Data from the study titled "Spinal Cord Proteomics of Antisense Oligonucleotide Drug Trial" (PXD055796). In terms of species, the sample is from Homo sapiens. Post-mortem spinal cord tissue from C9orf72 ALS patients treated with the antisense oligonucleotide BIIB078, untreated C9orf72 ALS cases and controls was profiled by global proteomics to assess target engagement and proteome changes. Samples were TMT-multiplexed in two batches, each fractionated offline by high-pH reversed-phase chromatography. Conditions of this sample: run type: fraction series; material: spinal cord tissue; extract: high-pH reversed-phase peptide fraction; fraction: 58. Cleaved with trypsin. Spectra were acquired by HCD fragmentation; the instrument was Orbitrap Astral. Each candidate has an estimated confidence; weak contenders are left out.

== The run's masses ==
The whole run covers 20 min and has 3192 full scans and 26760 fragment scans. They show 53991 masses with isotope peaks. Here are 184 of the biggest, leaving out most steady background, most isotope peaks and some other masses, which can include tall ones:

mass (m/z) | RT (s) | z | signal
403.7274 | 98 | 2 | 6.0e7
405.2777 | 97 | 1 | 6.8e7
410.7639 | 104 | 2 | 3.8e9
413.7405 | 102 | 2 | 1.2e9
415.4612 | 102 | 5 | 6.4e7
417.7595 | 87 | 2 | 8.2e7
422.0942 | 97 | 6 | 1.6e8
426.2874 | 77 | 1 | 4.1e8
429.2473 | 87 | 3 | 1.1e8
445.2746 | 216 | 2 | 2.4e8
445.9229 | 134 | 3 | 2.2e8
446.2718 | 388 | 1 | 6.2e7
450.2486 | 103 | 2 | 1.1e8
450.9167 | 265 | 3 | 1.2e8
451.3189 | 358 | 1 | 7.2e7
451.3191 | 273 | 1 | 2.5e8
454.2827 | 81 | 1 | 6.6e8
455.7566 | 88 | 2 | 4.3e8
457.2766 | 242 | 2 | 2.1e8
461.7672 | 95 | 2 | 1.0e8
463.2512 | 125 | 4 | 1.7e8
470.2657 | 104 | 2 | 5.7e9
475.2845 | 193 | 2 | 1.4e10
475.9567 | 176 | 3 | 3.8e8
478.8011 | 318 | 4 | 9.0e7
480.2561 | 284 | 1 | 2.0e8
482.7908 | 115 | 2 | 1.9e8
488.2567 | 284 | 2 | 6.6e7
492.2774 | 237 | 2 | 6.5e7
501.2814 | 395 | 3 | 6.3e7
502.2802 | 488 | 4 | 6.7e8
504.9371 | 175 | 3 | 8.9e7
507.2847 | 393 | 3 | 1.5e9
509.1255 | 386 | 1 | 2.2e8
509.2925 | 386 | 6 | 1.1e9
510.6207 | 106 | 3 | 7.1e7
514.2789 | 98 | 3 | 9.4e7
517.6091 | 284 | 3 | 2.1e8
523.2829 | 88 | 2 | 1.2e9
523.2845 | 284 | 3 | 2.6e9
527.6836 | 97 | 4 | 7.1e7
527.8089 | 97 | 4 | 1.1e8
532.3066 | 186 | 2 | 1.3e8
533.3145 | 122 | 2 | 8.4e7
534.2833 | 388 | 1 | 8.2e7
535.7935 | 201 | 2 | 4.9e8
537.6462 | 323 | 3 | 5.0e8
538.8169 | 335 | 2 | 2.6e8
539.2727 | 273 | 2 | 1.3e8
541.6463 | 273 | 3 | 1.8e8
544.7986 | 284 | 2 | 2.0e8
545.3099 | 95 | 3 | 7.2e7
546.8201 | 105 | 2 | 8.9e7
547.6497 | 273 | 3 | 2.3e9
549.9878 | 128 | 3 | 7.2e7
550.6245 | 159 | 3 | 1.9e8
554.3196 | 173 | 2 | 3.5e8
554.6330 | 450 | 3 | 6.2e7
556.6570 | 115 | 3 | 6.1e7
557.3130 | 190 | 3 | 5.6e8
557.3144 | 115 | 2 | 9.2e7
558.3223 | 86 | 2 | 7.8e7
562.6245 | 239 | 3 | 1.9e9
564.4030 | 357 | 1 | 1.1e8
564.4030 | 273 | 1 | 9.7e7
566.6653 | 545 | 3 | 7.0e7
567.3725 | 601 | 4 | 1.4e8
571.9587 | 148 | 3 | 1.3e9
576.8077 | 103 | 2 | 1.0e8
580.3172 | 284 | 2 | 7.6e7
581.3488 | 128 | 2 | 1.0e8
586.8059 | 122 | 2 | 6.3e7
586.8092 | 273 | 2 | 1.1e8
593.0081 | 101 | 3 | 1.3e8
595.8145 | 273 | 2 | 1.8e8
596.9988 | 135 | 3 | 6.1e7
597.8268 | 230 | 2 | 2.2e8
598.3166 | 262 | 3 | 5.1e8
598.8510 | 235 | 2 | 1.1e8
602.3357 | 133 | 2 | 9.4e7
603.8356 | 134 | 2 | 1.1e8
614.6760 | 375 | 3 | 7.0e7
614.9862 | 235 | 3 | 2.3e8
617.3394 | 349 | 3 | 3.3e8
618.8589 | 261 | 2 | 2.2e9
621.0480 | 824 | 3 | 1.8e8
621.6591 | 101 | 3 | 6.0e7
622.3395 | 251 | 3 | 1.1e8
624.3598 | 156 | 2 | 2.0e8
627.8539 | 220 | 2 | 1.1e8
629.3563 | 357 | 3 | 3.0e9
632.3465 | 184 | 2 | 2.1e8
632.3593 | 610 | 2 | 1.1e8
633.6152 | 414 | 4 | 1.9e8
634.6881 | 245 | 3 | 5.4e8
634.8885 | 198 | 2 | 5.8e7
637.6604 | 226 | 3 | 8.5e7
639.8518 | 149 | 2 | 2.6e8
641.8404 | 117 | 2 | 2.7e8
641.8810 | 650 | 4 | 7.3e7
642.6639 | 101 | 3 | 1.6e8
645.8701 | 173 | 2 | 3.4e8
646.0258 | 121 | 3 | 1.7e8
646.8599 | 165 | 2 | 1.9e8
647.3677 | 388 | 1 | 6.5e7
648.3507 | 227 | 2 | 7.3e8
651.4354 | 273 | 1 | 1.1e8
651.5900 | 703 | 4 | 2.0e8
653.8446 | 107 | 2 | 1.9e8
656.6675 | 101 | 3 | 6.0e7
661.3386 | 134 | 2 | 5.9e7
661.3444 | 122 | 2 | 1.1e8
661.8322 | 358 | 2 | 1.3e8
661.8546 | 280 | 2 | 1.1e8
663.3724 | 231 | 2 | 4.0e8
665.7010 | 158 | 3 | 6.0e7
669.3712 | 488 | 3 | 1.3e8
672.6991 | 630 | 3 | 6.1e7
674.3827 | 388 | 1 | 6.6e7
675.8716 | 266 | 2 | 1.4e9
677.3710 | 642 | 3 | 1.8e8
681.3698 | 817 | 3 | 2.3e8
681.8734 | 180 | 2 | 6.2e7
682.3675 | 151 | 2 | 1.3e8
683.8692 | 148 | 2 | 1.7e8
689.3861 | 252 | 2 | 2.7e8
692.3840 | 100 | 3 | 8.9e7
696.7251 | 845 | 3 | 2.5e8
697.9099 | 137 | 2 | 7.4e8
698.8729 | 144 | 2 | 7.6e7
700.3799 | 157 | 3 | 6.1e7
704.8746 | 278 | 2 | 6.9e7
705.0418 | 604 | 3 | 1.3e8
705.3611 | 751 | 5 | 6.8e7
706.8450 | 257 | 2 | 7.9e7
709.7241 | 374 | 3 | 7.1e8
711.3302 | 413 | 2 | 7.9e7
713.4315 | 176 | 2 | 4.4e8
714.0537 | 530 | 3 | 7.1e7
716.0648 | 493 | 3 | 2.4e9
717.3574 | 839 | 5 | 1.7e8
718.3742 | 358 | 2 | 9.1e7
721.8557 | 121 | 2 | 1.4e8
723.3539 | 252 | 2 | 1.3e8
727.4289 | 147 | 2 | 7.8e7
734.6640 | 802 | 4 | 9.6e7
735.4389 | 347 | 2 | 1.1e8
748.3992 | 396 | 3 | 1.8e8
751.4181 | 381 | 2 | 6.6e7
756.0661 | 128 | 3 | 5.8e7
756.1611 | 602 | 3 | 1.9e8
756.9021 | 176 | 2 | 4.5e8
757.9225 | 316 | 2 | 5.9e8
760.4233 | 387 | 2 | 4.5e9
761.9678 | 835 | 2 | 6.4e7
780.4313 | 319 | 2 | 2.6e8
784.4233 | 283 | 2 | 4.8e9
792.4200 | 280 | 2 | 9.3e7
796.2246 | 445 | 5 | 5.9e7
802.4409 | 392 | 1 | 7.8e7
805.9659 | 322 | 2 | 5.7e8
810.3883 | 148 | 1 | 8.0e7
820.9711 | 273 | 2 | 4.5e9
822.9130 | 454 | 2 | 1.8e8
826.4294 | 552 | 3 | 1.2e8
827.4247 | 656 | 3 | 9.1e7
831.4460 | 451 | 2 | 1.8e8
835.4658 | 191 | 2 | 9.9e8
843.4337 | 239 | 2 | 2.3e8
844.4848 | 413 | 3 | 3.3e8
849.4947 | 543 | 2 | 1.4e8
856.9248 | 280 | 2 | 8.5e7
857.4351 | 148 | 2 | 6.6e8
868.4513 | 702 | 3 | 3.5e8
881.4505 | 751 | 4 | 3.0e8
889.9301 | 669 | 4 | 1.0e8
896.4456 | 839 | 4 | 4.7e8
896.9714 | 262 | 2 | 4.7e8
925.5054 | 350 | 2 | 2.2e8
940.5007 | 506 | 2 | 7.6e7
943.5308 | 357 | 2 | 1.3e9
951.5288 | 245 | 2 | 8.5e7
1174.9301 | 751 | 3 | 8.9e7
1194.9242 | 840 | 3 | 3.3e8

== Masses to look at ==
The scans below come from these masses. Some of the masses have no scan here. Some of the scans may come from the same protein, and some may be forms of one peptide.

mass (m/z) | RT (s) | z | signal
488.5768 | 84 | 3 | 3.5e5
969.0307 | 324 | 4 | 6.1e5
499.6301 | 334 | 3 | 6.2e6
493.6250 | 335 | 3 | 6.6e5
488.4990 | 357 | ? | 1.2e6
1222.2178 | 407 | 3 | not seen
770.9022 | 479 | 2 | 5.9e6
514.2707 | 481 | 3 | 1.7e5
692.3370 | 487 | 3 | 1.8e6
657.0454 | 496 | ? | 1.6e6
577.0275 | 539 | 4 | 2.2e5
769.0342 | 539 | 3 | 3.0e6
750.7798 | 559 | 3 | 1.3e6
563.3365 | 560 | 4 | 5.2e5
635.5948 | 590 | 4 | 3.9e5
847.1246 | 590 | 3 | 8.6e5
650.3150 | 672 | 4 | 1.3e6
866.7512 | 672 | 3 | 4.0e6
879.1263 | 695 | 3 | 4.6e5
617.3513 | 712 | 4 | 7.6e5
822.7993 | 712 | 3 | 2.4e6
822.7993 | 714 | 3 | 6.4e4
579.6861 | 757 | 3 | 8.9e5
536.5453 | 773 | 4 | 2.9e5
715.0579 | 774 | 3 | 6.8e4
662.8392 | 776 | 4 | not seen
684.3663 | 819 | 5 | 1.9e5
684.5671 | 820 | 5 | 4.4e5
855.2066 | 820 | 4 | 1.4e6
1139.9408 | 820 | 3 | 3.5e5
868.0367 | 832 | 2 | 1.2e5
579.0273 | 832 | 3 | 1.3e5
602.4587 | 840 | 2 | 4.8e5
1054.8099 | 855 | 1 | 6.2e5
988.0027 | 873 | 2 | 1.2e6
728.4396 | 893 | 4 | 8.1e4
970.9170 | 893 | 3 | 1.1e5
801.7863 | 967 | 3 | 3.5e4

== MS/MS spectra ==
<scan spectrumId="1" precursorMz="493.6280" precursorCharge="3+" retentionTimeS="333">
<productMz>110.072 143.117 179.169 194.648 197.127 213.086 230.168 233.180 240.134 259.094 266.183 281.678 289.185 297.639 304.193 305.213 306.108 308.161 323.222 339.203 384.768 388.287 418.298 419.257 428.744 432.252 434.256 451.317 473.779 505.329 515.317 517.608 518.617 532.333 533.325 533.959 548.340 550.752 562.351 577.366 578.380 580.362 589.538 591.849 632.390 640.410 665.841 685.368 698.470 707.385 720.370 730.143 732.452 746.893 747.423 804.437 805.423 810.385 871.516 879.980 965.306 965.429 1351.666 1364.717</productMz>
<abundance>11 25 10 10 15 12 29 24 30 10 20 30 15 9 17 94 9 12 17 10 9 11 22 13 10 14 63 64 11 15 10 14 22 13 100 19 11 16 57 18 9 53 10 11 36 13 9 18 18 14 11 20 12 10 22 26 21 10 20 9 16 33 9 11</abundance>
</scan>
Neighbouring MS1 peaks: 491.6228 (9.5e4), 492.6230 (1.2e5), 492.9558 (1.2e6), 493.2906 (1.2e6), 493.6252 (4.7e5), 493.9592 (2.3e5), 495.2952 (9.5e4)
Assignment: (tmtpro)-EVVDGLE(-h2o)K(tmtpro) (0.75) / none of these (0.25)
From: Catechol O-methyltransferase (COMT, P21964), if the peptide is right
Peaks accounted for: 281.678 [y2(2+)]; 305.213 [tag ion]; 434.256 [b1]; 451.317 [y1]; 473.779 [y6(2+)]; 505.329 [a2]; 515.317 [b2-H2O]; 533.325 [b2]; 562.351 [y2]; 632.390 [b3]; 732.452 [y4]; 747.423 [b4]; 804.437 [b5]

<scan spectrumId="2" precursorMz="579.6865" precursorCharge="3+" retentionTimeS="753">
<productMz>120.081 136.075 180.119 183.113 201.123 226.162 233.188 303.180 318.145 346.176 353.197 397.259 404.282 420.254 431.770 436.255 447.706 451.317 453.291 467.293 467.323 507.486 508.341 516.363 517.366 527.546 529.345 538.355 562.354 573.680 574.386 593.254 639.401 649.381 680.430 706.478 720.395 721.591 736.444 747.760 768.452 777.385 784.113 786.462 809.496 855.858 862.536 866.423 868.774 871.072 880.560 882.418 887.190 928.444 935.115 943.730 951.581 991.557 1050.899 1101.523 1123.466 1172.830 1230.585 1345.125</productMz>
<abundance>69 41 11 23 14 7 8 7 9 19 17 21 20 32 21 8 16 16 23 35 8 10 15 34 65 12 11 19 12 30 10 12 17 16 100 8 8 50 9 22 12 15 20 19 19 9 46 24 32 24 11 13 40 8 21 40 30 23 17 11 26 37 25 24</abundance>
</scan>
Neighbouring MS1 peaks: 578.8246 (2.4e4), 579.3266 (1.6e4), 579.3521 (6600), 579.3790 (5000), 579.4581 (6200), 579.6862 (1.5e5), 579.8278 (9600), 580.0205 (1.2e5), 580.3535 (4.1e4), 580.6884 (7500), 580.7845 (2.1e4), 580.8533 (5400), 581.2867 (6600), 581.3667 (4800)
Assignment: (tmtpro)-VLYLSAFTSK(tmtpro) (0.99)
From: Thy-1 membrane glycoprotein (THY1, P04216)
Peaks accounted for: 120.081 [immonium F]; 136.075 [immonium Y]; 226.162 [y1(2+)]; 404.282 [b1]; 420.254 [y5-H2O(2+)]; 451.317 [y1]; 517.366 [b2]; 538.355 [y2]; 573.680 [precursor-H2O(3+)]; 639.401 [y3]; 680.430 [b3]; 768.452 [y4-H2O]; 786.462 [y4]; 862.536 [b5-H2O]; 880.560 [b5]; 951.581 [b6]

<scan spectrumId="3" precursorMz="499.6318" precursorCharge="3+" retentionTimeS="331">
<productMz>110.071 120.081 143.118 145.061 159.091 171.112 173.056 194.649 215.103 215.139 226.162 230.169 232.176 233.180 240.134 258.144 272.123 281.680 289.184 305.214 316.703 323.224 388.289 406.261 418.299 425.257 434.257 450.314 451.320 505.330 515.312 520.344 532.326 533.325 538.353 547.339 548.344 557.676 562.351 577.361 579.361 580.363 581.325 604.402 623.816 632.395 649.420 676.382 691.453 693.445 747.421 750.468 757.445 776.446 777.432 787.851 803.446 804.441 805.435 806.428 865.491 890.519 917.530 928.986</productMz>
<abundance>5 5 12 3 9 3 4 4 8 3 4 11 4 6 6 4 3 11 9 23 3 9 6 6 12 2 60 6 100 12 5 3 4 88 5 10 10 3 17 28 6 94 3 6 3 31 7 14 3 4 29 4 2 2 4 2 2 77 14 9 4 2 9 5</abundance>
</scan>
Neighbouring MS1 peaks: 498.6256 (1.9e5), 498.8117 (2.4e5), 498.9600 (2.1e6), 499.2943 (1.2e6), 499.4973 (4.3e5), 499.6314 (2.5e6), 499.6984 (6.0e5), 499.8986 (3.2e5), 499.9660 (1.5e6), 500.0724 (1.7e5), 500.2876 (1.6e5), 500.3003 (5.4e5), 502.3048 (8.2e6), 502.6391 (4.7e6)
Assignment: (tmtpro)-EVVDGLEK(tmtpro) (0.99)
From: Catechol O-methyltransferase (COMT, P21964)
Peaks accounted for: 143.118 [int. GL-CO]; 145.061 [int. DG-CO]; 171.112 [int. GL]; 173.056 [int. DG]; 215.103 [int. VD]; 226.162 [y1(2+)]; 272.123 [int. VDG]; 281.680 [y2-H2O(2+)]; 305.214 [tag ion]; 406.261 [a1]; 434.257 [b1]; 451.320 [y1]; 505.330 [a2]; 515.312 [b2-H2O]; 533.325 [b2]; 562.351 [y2-H2O]; 580.363 [y2]; 604.402 [a3]; 632.395 [b3]; 693.445 [y3]; 747.421 [b4]; 750.468 [y4]; 776.446 [a5]; 804.441 [b5]; 865.491 [y5]; 917.530 [b6]

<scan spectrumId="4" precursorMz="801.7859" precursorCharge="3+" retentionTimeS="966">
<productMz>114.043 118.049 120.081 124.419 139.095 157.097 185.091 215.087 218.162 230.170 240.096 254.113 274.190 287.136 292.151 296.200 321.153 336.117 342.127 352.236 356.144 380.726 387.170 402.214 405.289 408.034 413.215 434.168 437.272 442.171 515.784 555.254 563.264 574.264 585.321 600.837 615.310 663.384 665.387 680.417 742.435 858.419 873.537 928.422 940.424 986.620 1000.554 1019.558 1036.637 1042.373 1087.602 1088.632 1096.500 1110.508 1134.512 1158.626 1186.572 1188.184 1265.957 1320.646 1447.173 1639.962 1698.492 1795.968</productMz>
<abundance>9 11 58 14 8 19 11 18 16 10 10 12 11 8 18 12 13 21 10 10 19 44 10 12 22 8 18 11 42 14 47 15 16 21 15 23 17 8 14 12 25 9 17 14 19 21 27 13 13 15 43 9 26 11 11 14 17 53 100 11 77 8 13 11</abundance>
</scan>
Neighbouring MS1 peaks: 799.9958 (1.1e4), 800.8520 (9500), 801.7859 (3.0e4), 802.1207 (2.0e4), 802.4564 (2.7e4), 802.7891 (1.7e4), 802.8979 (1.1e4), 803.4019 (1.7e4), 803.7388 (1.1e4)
Assignment: (tmtpro)-ASPLSLLQMASPSGLC(cam)VLVR (0.90)
From: Exonuclease 3'-5' domain-containing protein 2 (EXD2, Q9NVH0)
Peaks accounted for: 274.190 [y2]; 742.435 [b5-H2O]; 873.537 [b6]; 986.620 [b7]; 1000.554 [y9]; 1087.602 [y10]; 1158.626 [y11]

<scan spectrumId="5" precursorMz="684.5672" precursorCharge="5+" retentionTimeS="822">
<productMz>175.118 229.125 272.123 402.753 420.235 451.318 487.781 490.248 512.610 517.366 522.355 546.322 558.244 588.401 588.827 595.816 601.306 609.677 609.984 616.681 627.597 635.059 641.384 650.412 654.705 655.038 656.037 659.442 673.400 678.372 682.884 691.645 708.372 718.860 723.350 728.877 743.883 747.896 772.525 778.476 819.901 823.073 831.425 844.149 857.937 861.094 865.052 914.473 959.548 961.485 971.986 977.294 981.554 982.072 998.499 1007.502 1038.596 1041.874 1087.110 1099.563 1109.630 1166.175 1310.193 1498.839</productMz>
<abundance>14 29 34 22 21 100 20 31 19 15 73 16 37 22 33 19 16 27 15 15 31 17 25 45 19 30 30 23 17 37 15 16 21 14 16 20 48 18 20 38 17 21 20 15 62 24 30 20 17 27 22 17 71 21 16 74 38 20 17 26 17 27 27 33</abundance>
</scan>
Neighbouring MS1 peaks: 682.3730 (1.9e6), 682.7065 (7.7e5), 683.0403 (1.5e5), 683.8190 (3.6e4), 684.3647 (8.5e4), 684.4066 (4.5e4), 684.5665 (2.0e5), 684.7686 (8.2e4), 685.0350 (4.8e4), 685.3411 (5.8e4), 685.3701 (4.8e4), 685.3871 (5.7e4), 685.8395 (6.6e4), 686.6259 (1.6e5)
Assignment: (tmtpro)-SEDSTK(tmtpro)DDIDLDALAAEIEGAGAAK(tmtpro) picked at isotope +1 (0.90)
From: Eukaryotic translation initiation factor 5B (EIF5B, O60841)
Peaks accounted for: 272.123 [int. AAE]; 451.318 [y1]; 522.355 [y2]; 650.412 [y4]; 723.350 [b4]; 743.883 [b8(2+)]; 778.476 [y6]; 857.937 [b10(2+)]; 914.473 [b11(2+)]; 971.986 [b12(2+)]; 998.499 [b13-H2O(2+)]; 1007.502 [b13(2+)]; 1099.563 [b15(2+)]

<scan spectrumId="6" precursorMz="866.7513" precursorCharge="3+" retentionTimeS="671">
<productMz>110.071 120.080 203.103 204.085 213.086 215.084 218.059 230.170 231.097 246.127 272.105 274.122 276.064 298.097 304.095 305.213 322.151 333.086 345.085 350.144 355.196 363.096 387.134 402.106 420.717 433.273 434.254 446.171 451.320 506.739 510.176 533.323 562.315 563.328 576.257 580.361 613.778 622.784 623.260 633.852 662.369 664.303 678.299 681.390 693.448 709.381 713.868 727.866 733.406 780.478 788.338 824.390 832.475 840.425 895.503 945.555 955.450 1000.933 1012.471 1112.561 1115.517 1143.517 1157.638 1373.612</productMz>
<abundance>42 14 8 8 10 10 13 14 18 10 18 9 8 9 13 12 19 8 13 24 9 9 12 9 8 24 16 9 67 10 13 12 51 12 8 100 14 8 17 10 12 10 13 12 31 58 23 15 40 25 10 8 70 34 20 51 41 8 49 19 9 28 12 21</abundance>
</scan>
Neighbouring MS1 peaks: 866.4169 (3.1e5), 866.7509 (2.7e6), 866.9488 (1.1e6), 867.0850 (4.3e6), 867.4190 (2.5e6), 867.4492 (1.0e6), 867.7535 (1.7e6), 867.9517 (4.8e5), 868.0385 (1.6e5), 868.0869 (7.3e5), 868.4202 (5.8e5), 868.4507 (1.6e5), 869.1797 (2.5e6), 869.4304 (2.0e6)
Assignment: (tmtpro)-QEFMDGMTELGC(cam)DSIEK(tmtpro) (0.99)
From: DCN1-like protein 1 (DCUN1D1, Q96GG9)
Peaks accounted for: 120.080 [immonium F]; 203.103 [int. TE-CO]; 213.086 [int. TE-H2O]; 218.059 [int. GC(cam)]; 231.097 [int. TE]; 276.064 [int. C(cam)D]; 304.095 [int. MDG]; 305.213 [tag ion]; 333.086 [int. GC(cam)D]; 345.085 [int. C(cam)DS-H2O]; 363.096 [int. C(cam)DS]; 433.273 [b1]; 446.171 [int. LGC(cam)D]; 451.320 [y1]; 562.315 [b2]; 580.361 [y2]; 681.390 [a3]; 693.448 [y3]; 709.381 [b3]; 780.478 [y4]; 840.425 [b4]; 895.503 [y5]; 955.450 [b5]; 1012.471 [b6]; 1112.561 [y7]; 1115.517 [a7]; 1143.517 [b7]; 1373.612 [b9]

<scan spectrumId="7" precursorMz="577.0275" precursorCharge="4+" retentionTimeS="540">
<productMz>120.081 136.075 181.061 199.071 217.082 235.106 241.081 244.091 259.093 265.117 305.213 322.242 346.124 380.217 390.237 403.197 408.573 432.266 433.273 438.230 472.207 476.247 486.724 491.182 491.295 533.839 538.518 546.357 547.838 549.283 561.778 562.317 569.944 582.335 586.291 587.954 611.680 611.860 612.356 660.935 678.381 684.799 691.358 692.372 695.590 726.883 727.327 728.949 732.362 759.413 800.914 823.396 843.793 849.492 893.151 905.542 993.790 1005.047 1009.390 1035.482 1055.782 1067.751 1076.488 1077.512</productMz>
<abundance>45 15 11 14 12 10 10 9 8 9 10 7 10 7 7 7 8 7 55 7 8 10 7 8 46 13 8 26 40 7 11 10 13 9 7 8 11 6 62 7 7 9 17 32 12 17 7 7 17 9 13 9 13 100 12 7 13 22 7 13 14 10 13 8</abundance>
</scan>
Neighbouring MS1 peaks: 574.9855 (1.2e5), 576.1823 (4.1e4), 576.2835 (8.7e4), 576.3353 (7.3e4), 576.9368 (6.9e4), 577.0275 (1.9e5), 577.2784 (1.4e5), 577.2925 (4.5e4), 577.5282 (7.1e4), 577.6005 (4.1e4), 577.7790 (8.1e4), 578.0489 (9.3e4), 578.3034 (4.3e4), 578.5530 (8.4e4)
Assignment: (tmtpro)-QIFDEYENETFLC(cam)HR (0.90)
From: MOB-like protein phocein (MOB4, Q9Y3A3)
Peaks accounted for: 120.081 [immonium F]; 136.075 [immonium Y]; 305.213 [tag ion]; 433.273 [b1]; 472.207 [y3]; 546.357 [b2]; 684.799 [y10(2+)]; 732.362 [y5]; 1076.488 [y8]

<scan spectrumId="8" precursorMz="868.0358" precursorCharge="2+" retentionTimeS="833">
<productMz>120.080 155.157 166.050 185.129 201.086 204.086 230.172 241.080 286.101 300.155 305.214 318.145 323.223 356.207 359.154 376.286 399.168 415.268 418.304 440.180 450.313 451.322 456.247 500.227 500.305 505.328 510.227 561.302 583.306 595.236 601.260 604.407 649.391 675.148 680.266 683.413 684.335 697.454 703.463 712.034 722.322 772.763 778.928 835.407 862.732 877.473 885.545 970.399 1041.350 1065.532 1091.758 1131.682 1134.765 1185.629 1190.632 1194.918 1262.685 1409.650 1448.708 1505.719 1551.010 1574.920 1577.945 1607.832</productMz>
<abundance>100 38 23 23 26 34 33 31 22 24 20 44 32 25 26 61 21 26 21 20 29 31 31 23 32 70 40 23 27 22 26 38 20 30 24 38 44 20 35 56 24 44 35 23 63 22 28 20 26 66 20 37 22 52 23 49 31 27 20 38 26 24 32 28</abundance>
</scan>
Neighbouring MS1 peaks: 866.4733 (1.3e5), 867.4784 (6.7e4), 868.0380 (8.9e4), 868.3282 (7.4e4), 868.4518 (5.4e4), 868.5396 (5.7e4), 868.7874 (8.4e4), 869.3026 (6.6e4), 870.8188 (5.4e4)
Assignment: (tmtpro)-VTVVFSTVFK(tmtpro) (0.99)
From: Actin-related protein 2/3 complex subunit 2 (ARPC2, O15144)
Peaks accounted for: 120.080 [immonium F]; 305.214 [tag ion]; 376.286 [a1]; 451.322 [y1]; 505.328 [b2]; 604.407 [b3]; 697.454 [y3]; 703.463 [b4]; 885.545 [y5]; 1131.682 [y7]

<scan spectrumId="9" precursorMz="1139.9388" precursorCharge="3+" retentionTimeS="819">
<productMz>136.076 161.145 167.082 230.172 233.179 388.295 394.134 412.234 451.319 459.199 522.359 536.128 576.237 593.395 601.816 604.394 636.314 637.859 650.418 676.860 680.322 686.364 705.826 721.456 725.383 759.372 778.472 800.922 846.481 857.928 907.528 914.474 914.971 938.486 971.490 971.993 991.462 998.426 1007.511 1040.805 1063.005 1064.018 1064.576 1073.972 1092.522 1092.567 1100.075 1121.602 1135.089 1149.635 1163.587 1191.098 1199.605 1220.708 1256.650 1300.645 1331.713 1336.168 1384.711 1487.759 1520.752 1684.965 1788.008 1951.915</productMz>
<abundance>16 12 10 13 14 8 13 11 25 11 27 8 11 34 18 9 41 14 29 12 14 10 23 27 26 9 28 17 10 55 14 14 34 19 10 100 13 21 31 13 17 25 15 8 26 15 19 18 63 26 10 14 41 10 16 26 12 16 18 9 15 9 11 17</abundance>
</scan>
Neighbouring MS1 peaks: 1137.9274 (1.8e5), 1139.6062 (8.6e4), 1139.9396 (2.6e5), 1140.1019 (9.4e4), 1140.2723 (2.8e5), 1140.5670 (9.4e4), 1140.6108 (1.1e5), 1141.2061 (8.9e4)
Assignment: (tmtpro)-SEDSTK(tmtpro)DDIDLDALAAEIEGAGAAK(tmtpro) (0.99)
From: Eukaryotic translation initiation factor 5B (EIF5B, O60841)
Peaks accounted for: 451.319 [y1]; 522.359 [y2]; 593.395 [y3]; 636.314 [b3]; 637.859 [y11-NH3(2+)]; 650.418 [y4]; 686.364 [b7(2+)]; 721.456 [y5]; 778.472 [y6]; 857.928 [b10(2+)]; 907.528 [y7]; 914.474 [b11(2+)]; 971.993 [b12(2+)]; 1007.511 [b13(2+)]; 1135.089 [b16(2+)]; 1149.635 [y9]; 1191.098 [b17-NH3(2+)]; 1199.605 [b17(2+)]; 1384.711 [b21(2+)]

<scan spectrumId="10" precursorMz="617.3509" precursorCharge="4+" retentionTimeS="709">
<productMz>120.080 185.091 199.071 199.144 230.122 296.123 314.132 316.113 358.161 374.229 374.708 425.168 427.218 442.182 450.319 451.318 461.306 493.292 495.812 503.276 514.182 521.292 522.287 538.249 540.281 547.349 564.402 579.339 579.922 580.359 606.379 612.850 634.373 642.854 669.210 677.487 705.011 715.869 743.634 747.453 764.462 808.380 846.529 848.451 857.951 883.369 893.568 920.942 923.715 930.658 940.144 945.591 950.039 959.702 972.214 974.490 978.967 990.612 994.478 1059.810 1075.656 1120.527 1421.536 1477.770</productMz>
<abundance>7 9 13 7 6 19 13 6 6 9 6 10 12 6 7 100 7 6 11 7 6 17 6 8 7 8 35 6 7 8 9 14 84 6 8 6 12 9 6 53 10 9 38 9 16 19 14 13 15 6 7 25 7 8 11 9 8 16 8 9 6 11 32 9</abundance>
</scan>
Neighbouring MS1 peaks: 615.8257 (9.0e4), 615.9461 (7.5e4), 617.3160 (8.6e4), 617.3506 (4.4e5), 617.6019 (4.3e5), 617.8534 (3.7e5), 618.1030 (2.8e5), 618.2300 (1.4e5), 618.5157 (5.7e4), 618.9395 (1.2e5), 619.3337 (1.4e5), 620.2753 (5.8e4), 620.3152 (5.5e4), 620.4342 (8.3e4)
Assignment: (tmtpro)-SELIVVEEGSEPSELIK(tmtpro) (0.99)
From: Scinderin (SCIN, Q9Y6U3)
Peaks accounted for: 185.091 [int. PS]; 199.144 [int. VV]; 296.123 [int. SEP-H2O]; 314.132 [int. SEP]; 316.113 [int. EEG]; 358.161 [int. VEE]; 427.218 [int. PSEL]; 451.318 [y1]; 493.292 [a2]; 495.812 [y6(2+)]; 503.276 [b2-H2O]; 521.292 [b2]; 564.402 [y2]; 606.379 [a3]; 612.850 [precursor-H2O(4+)]; 634.373 [b3]; 677.487 [y3]; 747.453 [b4]; 846.529 [b5]; 893.568 [y5]; 945.591 [b6]; 990.612 [y6]

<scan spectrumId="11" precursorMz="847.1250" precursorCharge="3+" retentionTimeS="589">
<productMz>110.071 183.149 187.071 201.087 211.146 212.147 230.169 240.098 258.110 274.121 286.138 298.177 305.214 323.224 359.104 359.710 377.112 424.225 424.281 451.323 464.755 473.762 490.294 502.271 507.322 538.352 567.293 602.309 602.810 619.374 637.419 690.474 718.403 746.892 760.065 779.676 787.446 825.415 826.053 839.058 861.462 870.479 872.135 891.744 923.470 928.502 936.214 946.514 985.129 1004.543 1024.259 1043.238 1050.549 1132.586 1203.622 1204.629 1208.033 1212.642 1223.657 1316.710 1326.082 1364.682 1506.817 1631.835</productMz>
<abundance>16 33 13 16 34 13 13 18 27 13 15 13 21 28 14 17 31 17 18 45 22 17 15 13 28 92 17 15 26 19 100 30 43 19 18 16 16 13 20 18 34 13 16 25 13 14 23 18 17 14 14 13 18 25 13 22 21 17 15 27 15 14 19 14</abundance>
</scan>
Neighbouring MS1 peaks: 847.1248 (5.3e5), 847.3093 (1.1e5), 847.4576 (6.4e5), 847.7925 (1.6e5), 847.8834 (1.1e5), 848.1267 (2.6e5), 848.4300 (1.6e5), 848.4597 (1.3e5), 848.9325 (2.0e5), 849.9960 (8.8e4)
Assignment: (tmtpro)-NAK(succ)EVGEAIC(cam)TDPLVSK(tmtpro) (0.90)
From: Succinate-semialdehyde dehydrogenase, mitochondrial (ALDH5A1, P51649)
Peaks accounted for: 240.098 [int. GEA-H2O]; 258.110 [int. GEA]; 286.138 [int. EVG]; 305.214 [tag ion]; 359.104 [int. C(cam)TD-H2O]; 359.710 [b3(2+)]; 377.112 [int. C(cam)TD]; 424.225 [b4(2+)]; 424.281 [y5(2+)]; 451.323 [y1]; 464.755 [b5-H2O(2+)]; 473.762 [b5(2+)]; 490.294 [b2]; 502.271 [b6(2+)]; 538.352 [y2]; 602.309 [b8(2+)]; 637.419 [y3]; 718.403 [b3]; 928.502 [b5-H2O]; 946.514 [b5]; 1132.586 [b7]; 1203.622 [b8]; 1223.657 [y8]; 1316.710 [b9]

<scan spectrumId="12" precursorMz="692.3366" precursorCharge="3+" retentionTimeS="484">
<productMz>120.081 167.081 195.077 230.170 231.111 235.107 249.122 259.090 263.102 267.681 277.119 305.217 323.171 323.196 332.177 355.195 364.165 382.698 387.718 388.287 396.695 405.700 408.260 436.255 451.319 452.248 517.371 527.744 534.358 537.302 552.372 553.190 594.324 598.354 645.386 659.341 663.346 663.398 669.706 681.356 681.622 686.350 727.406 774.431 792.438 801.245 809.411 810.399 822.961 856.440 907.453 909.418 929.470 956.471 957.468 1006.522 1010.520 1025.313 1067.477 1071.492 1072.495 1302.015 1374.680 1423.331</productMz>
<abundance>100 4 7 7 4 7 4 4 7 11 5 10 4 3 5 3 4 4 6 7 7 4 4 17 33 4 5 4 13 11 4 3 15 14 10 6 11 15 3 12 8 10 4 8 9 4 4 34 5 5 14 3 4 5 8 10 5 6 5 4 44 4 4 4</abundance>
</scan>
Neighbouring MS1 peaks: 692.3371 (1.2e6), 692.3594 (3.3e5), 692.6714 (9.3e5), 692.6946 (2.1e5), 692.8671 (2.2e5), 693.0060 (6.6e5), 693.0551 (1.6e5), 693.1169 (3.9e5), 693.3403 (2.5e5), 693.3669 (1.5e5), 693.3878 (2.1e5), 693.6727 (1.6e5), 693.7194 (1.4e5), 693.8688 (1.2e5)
Assignment: (tmtpro)-MTGSEFDFEEM(ox)K(tmtpro) (0.99)
From: Rab GDP dissociation inhibitor beta (GDI2, P50395)
Peaks accounted for: 120.081 [immonium F]; 235.107 [int. FD-CO]; 249.122 [int. EF-CO]; 259.090 [int. EE]; 263.102 [int. FD]; 277.119 [int. EF]; 305.217 [tag ion]; 355.195 [y3-H2O(2+)]; 408.260 [a1]; 436.255 [b1]; 451.319 [y1]; 534.358 [y2-CH4SO]; 537.302 [b2]; 594.324 [b3]; 598.354 [y2]; 663.346 [b4-H2O]; 663.398 [y3-CH4SO]; 681.356 [b4]; 792.438 [y4-CH4SO]; 810.399 [b5]; 856.440 [y4]; 929.470 [a6]; 957.468 [b6]; 1072.495 [b7]

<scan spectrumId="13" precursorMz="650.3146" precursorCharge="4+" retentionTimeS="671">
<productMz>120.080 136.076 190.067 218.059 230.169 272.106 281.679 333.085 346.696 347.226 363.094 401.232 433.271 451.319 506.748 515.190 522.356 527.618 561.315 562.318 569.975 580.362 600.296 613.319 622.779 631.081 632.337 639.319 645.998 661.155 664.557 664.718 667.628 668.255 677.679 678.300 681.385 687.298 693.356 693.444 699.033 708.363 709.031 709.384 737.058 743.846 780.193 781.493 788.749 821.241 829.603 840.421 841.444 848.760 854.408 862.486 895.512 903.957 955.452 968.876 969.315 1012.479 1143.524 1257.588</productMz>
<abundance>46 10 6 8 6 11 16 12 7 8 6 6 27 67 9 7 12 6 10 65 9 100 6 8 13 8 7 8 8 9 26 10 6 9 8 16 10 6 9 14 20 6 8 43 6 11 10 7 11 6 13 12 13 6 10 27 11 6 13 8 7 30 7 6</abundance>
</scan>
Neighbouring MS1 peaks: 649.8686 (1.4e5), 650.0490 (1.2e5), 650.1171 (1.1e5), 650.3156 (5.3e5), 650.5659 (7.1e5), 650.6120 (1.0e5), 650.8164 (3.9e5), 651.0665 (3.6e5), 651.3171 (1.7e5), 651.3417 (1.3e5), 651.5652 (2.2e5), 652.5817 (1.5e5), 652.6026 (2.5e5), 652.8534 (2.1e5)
The same neutral mass as scan 6, at another charge and at about the same time. The peaks in common include scan 6's b4, b5, b6, b7, y1, y2, y3 and y5.
Assignment: (tmtpro)-QEFMDGMTELGC(cam)DSIEK(tmtpro) (0.99)
From: DCN1-like protein 1 (DCUN1D1, Q96GG9)
Peaks accounted for: 120.080 [immonium F]; 218.059 [int. GC(cam)]; 281.679 [y2-H2O(2+)]; 333.085 [int. GC(cam)D]; 347.226 [y3(2+)]; 363.094 [int. C(cam)DS]; 433.271 [b1]; 451.319 [y1]; 562.318 [b2]; 580.362 [y2]; 613.319 [y8(2+)]; 681.385 [a3]; 693.444 [y3]; 709.384 [b3]; 840.421 [b4]; 895.512 [y5]; 955.452 [b5]; 1012.479 [b6]; 1143.524 [b7]

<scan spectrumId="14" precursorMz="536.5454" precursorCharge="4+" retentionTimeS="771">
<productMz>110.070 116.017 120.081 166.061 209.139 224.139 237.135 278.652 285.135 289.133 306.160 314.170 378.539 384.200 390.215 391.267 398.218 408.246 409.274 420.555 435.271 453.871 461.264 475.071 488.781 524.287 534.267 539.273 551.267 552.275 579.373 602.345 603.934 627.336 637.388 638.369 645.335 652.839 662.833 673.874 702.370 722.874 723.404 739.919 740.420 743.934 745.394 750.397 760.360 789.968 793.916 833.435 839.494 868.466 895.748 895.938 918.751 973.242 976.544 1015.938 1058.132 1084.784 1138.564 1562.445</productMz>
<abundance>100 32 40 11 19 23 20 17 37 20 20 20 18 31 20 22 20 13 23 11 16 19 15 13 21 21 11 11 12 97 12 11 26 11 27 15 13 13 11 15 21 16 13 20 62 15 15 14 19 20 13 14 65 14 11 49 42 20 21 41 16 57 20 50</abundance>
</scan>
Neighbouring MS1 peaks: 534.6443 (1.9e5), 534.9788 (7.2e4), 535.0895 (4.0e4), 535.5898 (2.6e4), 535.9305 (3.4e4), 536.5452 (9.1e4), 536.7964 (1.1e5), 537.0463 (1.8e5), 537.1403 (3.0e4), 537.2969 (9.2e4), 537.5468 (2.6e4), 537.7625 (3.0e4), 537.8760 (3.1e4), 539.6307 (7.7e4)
Assignment: (tmtpro)-SC(cam)LNQLFHVLALHMR (0.99)
From: E3 ubiquitin-protein ligase UBR3 (UBR3, Q6ZT12)
Peaks accounted for: 110.070 [immonium H]; 120.081 [immonium F]; 278.652 [y4(2+)]; 289.133 [y2-NH3]; 306.160 [y2]; 314.170 [y5(2+)]; 384.200 [int. FHV]; 398.218 [int. LFH]; 435.271 [int. LALH]; 488.781 [y8(2+)]; 524.287 [a2]; 534.267 [b2-H2O]; 539.273 [y4-NH3]; 552.275 [b2]; 627.336 [y5]; 652.839 [b8(2+)]; 702.370 [b9(2+)]; 723.404 [y6-NH3]; 739.919 [y12(2+)]; 740.420 [y6]; 750.397 [b10-NH3(2+)]; 839.494 [y7]; 976.544 [y8]

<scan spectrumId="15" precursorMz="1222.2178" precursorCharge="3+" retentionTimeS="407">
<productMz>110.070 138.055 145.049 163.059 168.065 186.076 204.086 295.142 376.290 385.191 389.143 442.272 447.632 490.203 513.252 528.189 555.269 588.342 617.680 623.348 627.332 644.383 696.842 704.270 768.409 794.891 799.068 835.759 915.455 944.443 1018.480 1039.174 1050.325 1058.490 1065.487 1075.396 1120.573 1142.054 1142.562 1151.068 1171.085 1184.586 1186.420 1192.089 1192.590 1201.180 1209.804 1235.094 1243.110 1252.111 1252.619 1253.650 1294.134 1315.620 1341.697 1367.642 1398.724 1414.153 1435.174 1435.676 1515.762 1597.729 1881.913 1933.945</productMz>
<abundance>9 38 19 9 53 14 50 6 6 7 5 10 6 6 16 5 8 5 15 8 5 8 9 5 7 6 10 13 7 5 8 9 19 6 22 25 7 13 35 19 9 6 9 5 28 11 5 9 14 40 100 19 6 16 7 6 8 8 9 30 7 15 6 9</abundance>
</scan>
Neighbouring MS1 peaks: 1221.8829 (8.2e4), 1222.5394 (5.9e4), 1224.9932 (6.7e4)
Assignment: no confident match

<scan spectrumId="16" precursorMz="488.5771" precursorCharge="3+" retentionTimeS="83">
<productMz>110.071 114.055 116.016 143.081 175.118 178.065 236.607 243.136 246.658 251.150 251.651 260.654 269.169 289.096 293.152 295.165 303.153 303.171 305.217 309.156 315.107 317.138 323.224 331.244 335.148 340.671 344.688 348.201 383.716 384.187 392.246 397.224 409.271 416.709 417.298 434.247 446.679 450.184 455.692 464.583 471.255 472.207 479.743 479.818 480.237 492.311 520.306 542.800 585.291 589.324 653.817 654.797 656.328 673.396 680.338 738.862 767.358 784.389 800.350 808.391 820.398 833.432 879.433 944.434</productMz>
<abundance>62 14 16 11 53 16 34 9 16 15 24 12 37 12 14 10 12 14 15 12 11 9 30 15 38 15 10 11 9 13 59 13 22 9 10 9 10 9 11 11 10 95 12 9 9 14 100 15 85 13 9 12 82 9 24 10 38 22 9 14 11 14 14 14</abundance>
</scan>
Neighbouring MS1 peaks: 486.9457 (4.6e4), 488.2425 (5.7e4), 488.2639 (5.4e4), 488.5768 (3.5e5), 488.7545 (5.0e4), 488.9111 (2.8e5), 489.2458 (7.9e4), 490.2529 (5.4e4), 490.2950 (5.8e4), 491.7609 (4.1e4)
Assignment: (tmtpro)-SQC(cam)QAIHC(cam)R (0.99)
From: Leukotriene A-4 hydrolase (LTA4H, P09960)
Peaks accounted for: 110.071 [immonium H]; 175.118 [y1]; 236.607 [y3(2+)]; 251.150 [int. IH]; 289.096 [int. QC(cam)]; 293.152 [y4(2+)]; 317.138 [y2-H2O]; 335.148 [y2]; 384.187 [y6-NH3(2+)]; 392.246 [b1]; 472.207 [y3]; 492.311 [a2]; 520.306 [b2]; 585.291 [y4]; 656.328 [y5]; 680.338 [b3]; 767.358 [y6-NH3]; 784.389 [y6]; 808.391 [b4]; 879.433 [b5]

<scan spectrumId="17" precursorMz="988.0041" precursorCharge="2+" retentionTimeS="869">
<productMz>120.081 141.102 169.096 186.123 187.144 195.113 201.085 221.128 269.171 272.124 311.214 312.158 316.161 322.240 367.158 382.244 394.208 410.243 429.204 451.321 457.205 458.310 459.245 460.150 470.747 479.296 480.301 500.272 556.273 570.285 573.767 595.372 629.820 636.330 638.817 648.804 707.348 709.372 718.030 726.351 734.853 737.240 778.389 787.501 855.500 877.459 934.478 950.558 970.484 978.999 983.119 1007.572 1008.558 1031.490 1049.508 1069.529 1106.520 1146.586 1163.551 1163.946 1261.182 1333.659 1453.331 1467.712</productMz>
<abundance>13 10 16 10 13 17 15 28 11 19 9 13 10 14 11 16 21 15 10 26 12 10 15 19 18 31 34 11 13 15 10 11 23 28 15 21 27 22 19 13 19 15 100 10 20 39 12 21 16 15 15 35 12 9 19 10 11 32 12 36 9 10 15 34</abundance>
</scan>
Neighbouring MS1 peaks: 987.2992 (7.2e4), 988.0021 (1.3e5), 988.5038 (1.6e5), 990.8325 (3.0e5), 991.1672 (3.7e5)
Assignment: (tmtpro)-DTDAAVGDNIGYITFV (0.80) / none of these (0.20)
From: Actin-related protein 2/3 complex subunit 2 (ARPC2, O15144), if the peptide is right
Peaks accounted for: 120.081 [immonium F]; 272.124 [int. VGD]; 707.348 [b4]; 778.389 [b5]; 877.459 [b6]; 934.478 [b7]; 978.999 [precursor-H2O(2+)]; 1031.490 [b8-H2O]; 1049.508 [b8]; 1163.551 [b9]; 1333.659 [b11]

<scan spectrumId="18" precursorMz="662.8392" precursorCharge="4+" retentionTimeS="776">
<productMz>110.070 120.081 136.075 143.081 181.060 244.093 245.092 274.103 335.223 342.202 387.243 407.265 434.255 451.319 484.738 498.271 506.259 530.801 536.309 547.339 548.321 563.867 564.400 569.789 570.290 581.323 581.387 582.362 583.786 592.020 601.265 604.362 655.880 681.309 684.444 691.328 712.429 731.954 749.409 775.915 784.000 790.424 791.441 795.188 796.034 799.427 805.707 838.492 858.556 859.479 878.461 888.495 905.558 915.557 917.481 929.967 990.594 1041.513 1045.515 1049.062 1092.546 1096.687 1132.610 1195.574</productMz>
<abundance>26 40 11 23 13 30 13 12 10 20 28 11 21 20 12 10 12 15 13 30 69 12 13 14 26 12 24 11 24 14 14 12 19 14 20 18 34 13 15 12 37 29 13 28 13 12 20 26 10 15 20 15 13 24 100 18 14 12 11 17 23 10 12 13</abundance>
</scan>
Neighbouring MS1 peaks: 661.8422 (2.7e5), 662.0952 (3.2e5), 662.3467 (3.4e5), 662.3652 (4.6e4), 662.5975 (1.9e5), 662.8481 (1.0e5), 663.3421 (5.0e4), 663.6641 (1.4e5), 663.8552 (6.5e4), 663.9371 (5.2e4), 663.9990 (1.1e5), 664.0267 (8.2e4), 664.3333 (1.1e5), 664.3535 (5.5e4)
Assignment: (tmtpro)-ELGGESNFGDALLDAGESMK(tmtpro) (0.90)
From: Endophilin-A2 (SH3GL1, Q99961)
Peaks accounted for: 120.081 [immonium F]; 434.255 [b1]; 451.319 [y1]; 547.339 [b2]; 582.362 [y2]; 604.362 [b3]; 790.424 [b5]; 929.967 [y15(2+)]; 1041.513 [y7]; 1195.574 [b9]

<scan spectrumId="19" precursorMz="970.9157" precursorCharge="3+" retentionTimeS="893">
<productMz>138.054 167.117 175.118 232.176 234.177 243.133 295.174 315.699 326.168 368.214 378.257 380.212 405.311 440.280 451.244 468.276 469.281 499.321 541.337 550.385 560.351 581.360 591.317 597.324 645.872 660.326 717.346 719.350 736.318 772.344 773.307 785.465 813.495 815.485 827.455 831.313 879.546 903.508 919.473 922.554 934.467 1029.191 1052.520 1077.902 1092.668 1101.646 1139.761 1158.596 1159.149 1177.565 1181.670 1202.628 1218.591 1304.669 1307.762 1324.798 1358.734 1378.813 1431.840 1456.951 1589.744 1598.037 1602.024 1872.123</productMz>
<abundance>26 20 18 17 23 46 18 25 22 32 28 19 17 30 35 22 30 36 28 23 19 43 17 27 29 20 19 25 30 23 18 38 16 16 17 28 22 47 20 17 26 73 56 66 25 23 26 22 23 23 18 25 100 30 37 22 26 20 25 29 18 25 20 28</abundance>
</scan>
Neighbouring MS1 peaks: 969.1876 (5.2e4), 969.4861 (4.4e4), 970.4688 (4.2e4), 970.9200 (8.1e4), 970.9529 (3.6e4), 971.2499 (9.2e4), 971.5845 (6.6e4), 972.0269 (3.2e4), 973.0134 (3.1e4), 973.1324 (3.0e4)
Assignment: (tmtpro)-YIFPTLDK(tmtpro)PSVVSLQNLIVR (0.90)
From: Rho guanine nucleotide exchange factor 2 (ARHGEF2, Q92974)
Peaks accounted for: 175.118 [y1]; 440.280 [a1]; 468.276 [b1]; 581.360 [b2]; 785.465 [b8-NH3(2+)]; 1307.762 [y12-NH3]; 1324.798 [y12]; 1872.123 [y14]

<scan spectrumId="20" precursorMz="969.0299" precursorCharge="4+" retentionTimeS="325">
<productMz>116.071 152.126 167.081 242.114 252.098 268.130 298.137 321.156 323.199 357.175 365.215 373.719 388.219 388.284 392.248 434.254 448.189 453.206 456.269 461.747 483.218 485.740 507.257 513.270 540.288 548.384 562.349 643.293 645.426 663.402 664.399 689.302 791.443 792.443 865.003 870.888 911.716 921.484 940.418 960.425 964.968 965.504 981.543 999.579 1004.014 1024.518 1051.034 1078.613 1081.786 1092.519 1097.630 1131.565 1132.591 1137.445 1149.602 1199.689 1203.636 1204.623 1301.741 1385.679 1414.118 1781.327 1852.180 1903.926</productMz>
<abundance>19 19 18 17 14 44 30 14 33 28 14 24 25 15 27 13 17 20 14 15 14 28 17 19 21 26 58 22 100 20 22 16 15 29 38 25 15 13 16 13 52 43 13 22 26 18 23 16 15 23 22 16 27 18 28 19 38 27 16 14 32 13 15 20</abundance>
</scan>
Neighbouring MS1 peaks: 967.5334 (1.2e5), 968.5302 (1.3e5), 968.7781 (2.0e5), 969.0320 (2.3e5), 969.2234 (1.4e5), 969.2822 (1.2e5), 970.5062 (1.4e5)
Assignment: (tmtpro)-SVATEERAAPSTAPAEATPPK(tmtpro)PGEAEAPPK(tmtpro) picked at isotope +3 (0.55) / none of these (0.45)
From: BAG family molecular chaperone regulator 3 (BAG3, O95817), if the peptide is right
Peaks accounted for: 298.137 [int. PAE]; 357.175 [int. APST]; 392.248 [b1]; 562.349 [b3]; 645.426 [y3]; 663.402 [b4]; 664.399 [b4 iso1]; 792.443 [b5]; 865.003 [y11(2+)]; 921.484 [b6]; 999.579 [y14(2+)]

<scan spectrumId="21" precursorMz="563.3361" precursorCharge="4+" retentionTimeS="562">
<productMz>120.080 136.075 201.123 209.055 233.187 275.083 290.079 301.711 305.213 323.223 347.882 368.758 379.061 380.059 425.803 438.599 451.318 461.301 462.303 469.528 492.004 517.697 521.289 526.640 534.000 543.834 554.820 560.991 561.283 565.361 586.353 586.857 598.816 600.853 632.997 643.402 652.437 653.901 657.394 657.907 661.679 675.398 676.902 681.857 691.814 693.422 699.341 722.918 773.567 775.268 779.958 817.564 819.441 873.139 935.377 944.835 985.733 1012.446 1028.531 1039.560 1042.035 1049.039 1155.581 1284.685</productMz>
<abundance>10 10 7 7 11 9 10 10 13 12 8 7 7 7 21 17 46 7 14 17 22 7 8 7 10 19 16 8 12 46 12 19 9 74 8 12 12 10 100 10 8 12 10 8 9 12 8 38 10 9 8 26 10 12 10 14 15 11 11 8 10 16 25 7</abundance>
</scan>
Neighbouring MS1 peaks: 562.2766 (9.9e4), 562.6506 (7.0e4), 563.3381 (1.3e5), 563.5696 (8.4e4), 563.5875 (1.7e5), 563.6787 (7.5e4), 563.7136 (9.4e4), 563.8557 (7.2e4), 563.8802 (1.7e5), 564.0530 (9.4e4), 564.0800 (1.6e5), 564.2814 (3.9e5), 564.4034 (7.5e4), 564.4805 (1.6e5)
Assignment: (tmtpro)-K(tmtpro)WYNLMIQNK(tmtpro) (0.99)
From: Succinate-semialdehyde dehydrogenase, mitochondrial (ALDH5A1, P51649)
Peaks accounted for: 136.075 [immonium Y]; 305.213 [tag ion]; 451.318 [y1]; 462.303 [b2(2+)]; 543.834 [b3(2+)]; 565.361 [y2]; 600.853 [b4(2+)]; 657.394 [b5(2+)]; 693.422 [y3]; 722.918 [b6(2+)]

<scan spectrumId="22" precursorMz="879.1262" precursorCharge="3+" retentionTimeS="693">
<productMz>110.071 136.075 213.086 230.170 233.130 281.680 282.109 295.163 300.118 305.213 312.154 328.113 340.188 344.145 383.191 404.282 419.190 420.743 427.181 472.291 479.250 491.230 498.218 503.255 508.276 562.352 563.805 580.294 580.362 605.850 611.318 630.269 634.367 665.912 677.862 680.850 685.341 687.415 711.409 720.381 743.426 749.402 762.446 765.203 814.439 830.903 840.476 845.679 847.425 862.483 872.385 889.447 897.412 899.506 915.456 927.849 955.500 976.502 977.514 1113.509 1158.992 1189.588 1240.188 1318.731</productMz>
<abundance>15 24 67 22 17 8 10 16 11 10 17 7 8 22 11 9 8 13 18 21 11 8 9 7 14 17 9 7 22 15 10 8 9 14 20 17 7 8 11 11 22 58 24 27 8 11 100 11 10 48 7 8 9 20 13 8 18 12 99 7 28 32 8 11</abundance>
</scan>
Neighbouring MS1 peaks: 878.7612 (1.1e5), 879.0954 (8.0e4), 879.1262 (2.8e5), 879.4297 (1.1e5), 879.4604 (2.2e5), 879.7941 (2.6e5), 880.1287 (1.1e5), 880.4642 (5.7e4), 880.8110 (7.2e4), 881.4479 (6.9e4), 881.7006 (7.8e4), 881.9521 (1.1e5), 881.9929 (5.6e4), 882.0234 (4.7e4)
Assignment: (tmtpro)-DLTDIDPDVAYSSVPYEK(tmtpro) (0.90)
From: Leukotriene A-4 hydrolase (LTA4H, P09960)
Peaks accounted for: 136.075 [immonium Y]; 281.680 [y2-H2O(2+)]; 305.213 [tag ion]; 312.154 [int. PDV]; 328.113 [int. DPD]; 344.145 [int. DID]; 383.191 [int. PDVA]; 420.743 [y4(2+)]; 427.181 [int. DPDV]; 562.352 [y2-H2O]; 580.362 [y2]; 634.367 [b3]; 743.426 [y3]; 749.402 [b4]; 840.476 [y4]; 862.483 [b5]; 977.514 [b6]; 1189.588 [b8]

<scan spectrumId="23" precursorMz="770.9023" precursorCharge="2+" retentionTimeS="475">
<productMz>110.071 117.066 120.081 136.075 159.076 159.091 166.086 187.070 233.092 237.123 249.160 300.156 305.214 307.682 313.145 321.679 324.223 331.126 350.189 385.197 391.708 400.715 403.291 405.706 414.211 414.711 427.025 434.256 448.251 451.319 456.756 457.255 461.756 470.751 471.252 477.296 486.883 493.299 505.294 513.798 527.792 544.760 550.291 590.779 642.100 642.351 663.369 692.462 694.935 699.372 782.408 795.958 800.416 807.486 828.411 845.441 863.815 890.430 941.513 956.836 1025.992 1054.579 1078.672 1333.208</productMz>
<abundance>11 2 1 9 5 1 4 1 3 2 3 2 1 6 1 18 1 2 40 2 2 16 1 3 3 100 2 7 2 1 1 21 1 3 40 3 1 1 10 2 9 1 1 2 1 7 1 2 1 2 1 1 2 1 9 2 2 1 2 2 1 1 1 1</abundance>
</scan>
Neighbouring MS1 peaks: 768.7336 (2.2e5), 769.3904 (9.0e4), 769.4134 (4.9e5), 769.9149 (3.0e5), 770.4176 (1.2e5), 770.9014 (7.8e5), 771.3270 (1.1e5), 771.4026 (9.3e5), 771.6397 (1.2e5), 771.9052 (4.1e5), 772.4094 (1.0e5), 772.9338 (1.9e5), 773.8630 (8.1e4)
Assignment: (tmtpro)-EAHGEILYSAF (0.99)
From: Succinate-semialdehyde dehydrogenase, mitochondrial (ALDH5A1, P51649)
Peaks accounted for: 110.071 [immonium H]; 120.081 [immonium F]; 136.075 [immonium Y]; 159.076 [int. SA]; 166.086 [y1]; 187.070 [int. GE]; 237.123 [y2]; 300.156 [int. GEI]; 305.214 [tag ion]; 405.706 [b5-H2O(2+)]; 414.711 [b5(2+)]; 434.256 [b1]; 471.252 [b6(2+)]; 477.296 [a2]; 505.294 [b2]; 527.792 [b7(2+)]; 642.351 [b3]; 699.372 [b4]; 800.416 [a5]; 828.411 [b5]; 1054.579 [b7]

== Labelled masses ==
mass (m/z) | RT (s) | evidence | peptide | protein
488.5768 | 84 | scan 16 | (tmtpro)-SQC(cam)QAIHC(cam)R | LTA4H
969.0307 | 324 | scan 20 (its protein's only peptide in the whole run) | (tmtpro)-SVATEERAAPSTAPAEATPPK(tmtpro)PGEAEAPPK(tmtpro) picked at isotope +3 (uncertain) | BAG3, if the peptide is right (rests on one peptide)
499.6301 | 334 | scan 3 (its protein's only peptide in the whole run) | (tmtpro)-EVVDGLEK(tmtpro) | COMT (rests on one peptide)
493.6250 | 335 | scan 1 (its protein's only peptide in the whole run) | (tmtpro)-EVVDGLE(-h2o)K(tmtpro) (uncertain) | COMT, if the peptide is right (rests on one peptide)
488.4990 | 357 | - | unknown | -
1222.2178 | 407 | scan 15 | unknown | -
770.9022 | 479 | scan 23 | (tmtpro)-EAHGEILYSAF | ALDH5A1
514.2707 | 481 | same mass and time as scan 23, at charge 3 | (tmtpro)-EAHGEILYSAF | ALDH5A1
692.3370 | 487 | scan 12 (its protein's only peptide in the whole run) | (tmtpro)-MTGSEFDFEEM(ox)K(tmtpro) | GDI2 (rests on one peptide)
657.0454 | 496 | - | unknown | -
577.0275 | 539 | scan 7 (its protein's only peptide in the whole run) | (tmtpro)-QIFDEYENETFLC(cam)HR | MOB4 (rests on one peptide)
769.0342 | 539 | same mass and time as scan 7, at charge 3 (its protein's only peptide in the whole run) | (tmtpro)-QIFDEYENETFLC(cam)HR | MOB4 (rests on one peptide)
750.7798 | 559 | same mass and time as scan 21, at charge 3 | (tmtpro)-K(tmtpro)WYNLMIQNK(tmtpro) | ALDH5A1
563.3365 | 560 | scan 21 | (tmtpro)-K(tmtpro)WYNLMIQNK(tmtpro) | ALDH5A1
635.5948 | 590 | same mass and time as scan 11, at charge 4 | (tmtpro)-NAK(succ)EVGEAIC(cam)TDPLVSK(tmtpro) | ALDH5A1
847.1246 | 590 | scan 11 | (tmtpro)-NAK(succ)EVGEAIC(cam)TDPLVSK(tmtpro) | ALDH5A1
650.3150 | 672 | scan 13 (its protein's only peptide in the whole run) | (tmtpro)-QEFMDGMTELGC(cam)DSIEK(tmtpro) | DCUN1D1 (rests on one peptide)
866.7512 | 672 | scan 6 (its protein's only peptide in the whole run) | (tmtpro)-QEFMDGMTELGC(cam)DSIEK(tmtpro) | DCUN1D1 (rests on one peptide)
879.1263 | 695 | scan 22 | (tmtpro)-DLTDIDPDVAYSSVPYEK(tmtpro) | LTA4H
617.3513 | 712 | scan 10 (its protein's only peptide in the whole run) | (tmtpro)-SELIVVEEGSEPSELIK(tmtpro) | SCIN (rests on one peptide)
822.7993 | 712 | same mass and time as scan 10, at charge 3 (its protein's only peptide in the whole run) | (tmtpro)-SELIVVEEGSEPSELIK(tmtpro) | SCIN (rests on one peptide)
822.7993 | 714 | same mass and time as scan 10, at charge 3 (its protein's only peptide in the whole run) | (tmtpro)-SELIVVEEGSEPSELIK(tmtpro) | SCIN (rests on one peptide)
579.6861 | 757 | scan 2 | (tmtpro)-VLYLSAFTSK(tmtpro) | THY1
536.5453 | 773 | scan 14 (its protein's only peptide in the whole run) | (tmtpro)-SC(cam)LNQLFHVLALHMR | UBR3 (rests on one peptide)
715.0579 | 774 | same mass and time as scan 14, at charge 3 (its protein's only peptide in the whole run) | (tmtpro)-SC(cam)LNQLFHVLALHMR | UBR3 (rests on one peptide)
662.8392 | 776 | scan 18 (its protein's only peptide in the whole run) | (tmtpro)-ELGGESNFGDALLDAGESMK(tmtpro) | SH3GL1 (rests on one peptide)
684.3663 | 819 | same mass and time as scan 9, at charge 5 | (tmtpro)-SEDSTK(tmtpro)DDIDLDALAAEIEGAGAAK(tmtpro) | EIF5B
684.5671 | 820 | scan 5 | (tmtpro)-SEDSTK(tmtpro)DDIDLDALAAEIEGAGAAK(tmtpro) picked at isotope +1 | EIF5B
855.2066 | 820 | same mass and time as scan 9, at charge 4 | (tmtpro)-SEDSTK(tmtpro)DDIDLDALAAEIEGAGAAK(tmtpro) | EIF5B
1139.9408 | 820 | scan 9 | (tmtpro)-SEDSTK(tmtpro)DDIDLDALAAEIEGAGAAK(tmtpro) | EIF5B
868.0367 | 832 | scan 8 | (tmtpro)-VTVVFSTVFK(tmtpro) | ARPC2
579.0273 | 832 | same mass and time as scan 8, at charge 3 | (tmtpro)-VTVVFSTVFK(tmtpro) | ARPC2
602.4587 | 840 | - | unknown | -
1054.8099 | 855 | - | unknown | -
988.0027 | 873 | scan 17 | (tmtpro)-DTDAAVGDNIGYITFV (uncertain) | ARPC2, if the peptide is right
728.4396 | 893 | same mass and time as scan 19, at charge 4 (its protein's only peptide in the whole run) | (tmtpro)-YIFPTLDK(tmtpro)PSVVSLQNLIVR | ARHGEF2 (rests on one peptide)
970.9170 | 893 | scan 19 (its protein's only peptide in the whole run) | (tmtpro)-YIFPTLDK(tmtpro)PSVVSLQNLIVR | ARHGEF2 (rests on one peptide)
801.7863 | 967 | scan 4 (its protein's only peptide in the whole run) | (tmtpro)-ASPLSLLQMASPSGLC(cam)VLVR | EXD2 (rests on one peptide)

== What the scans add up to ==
- Scans 11, 21 and 23: 3 peptides of Succinate-semialdehyde dehydrogenase, mitochondrial (ALDH5A1, P51649). These scans cover residues 126-135, 152-162 and 263-279 of its 535 residues.
- Scans 16 and 22: 2 peptides of Leukotriene A-4 hydrolase (LTA4H, P09960). These scans cover residues 134-142 and 369-386 of its 611 residues.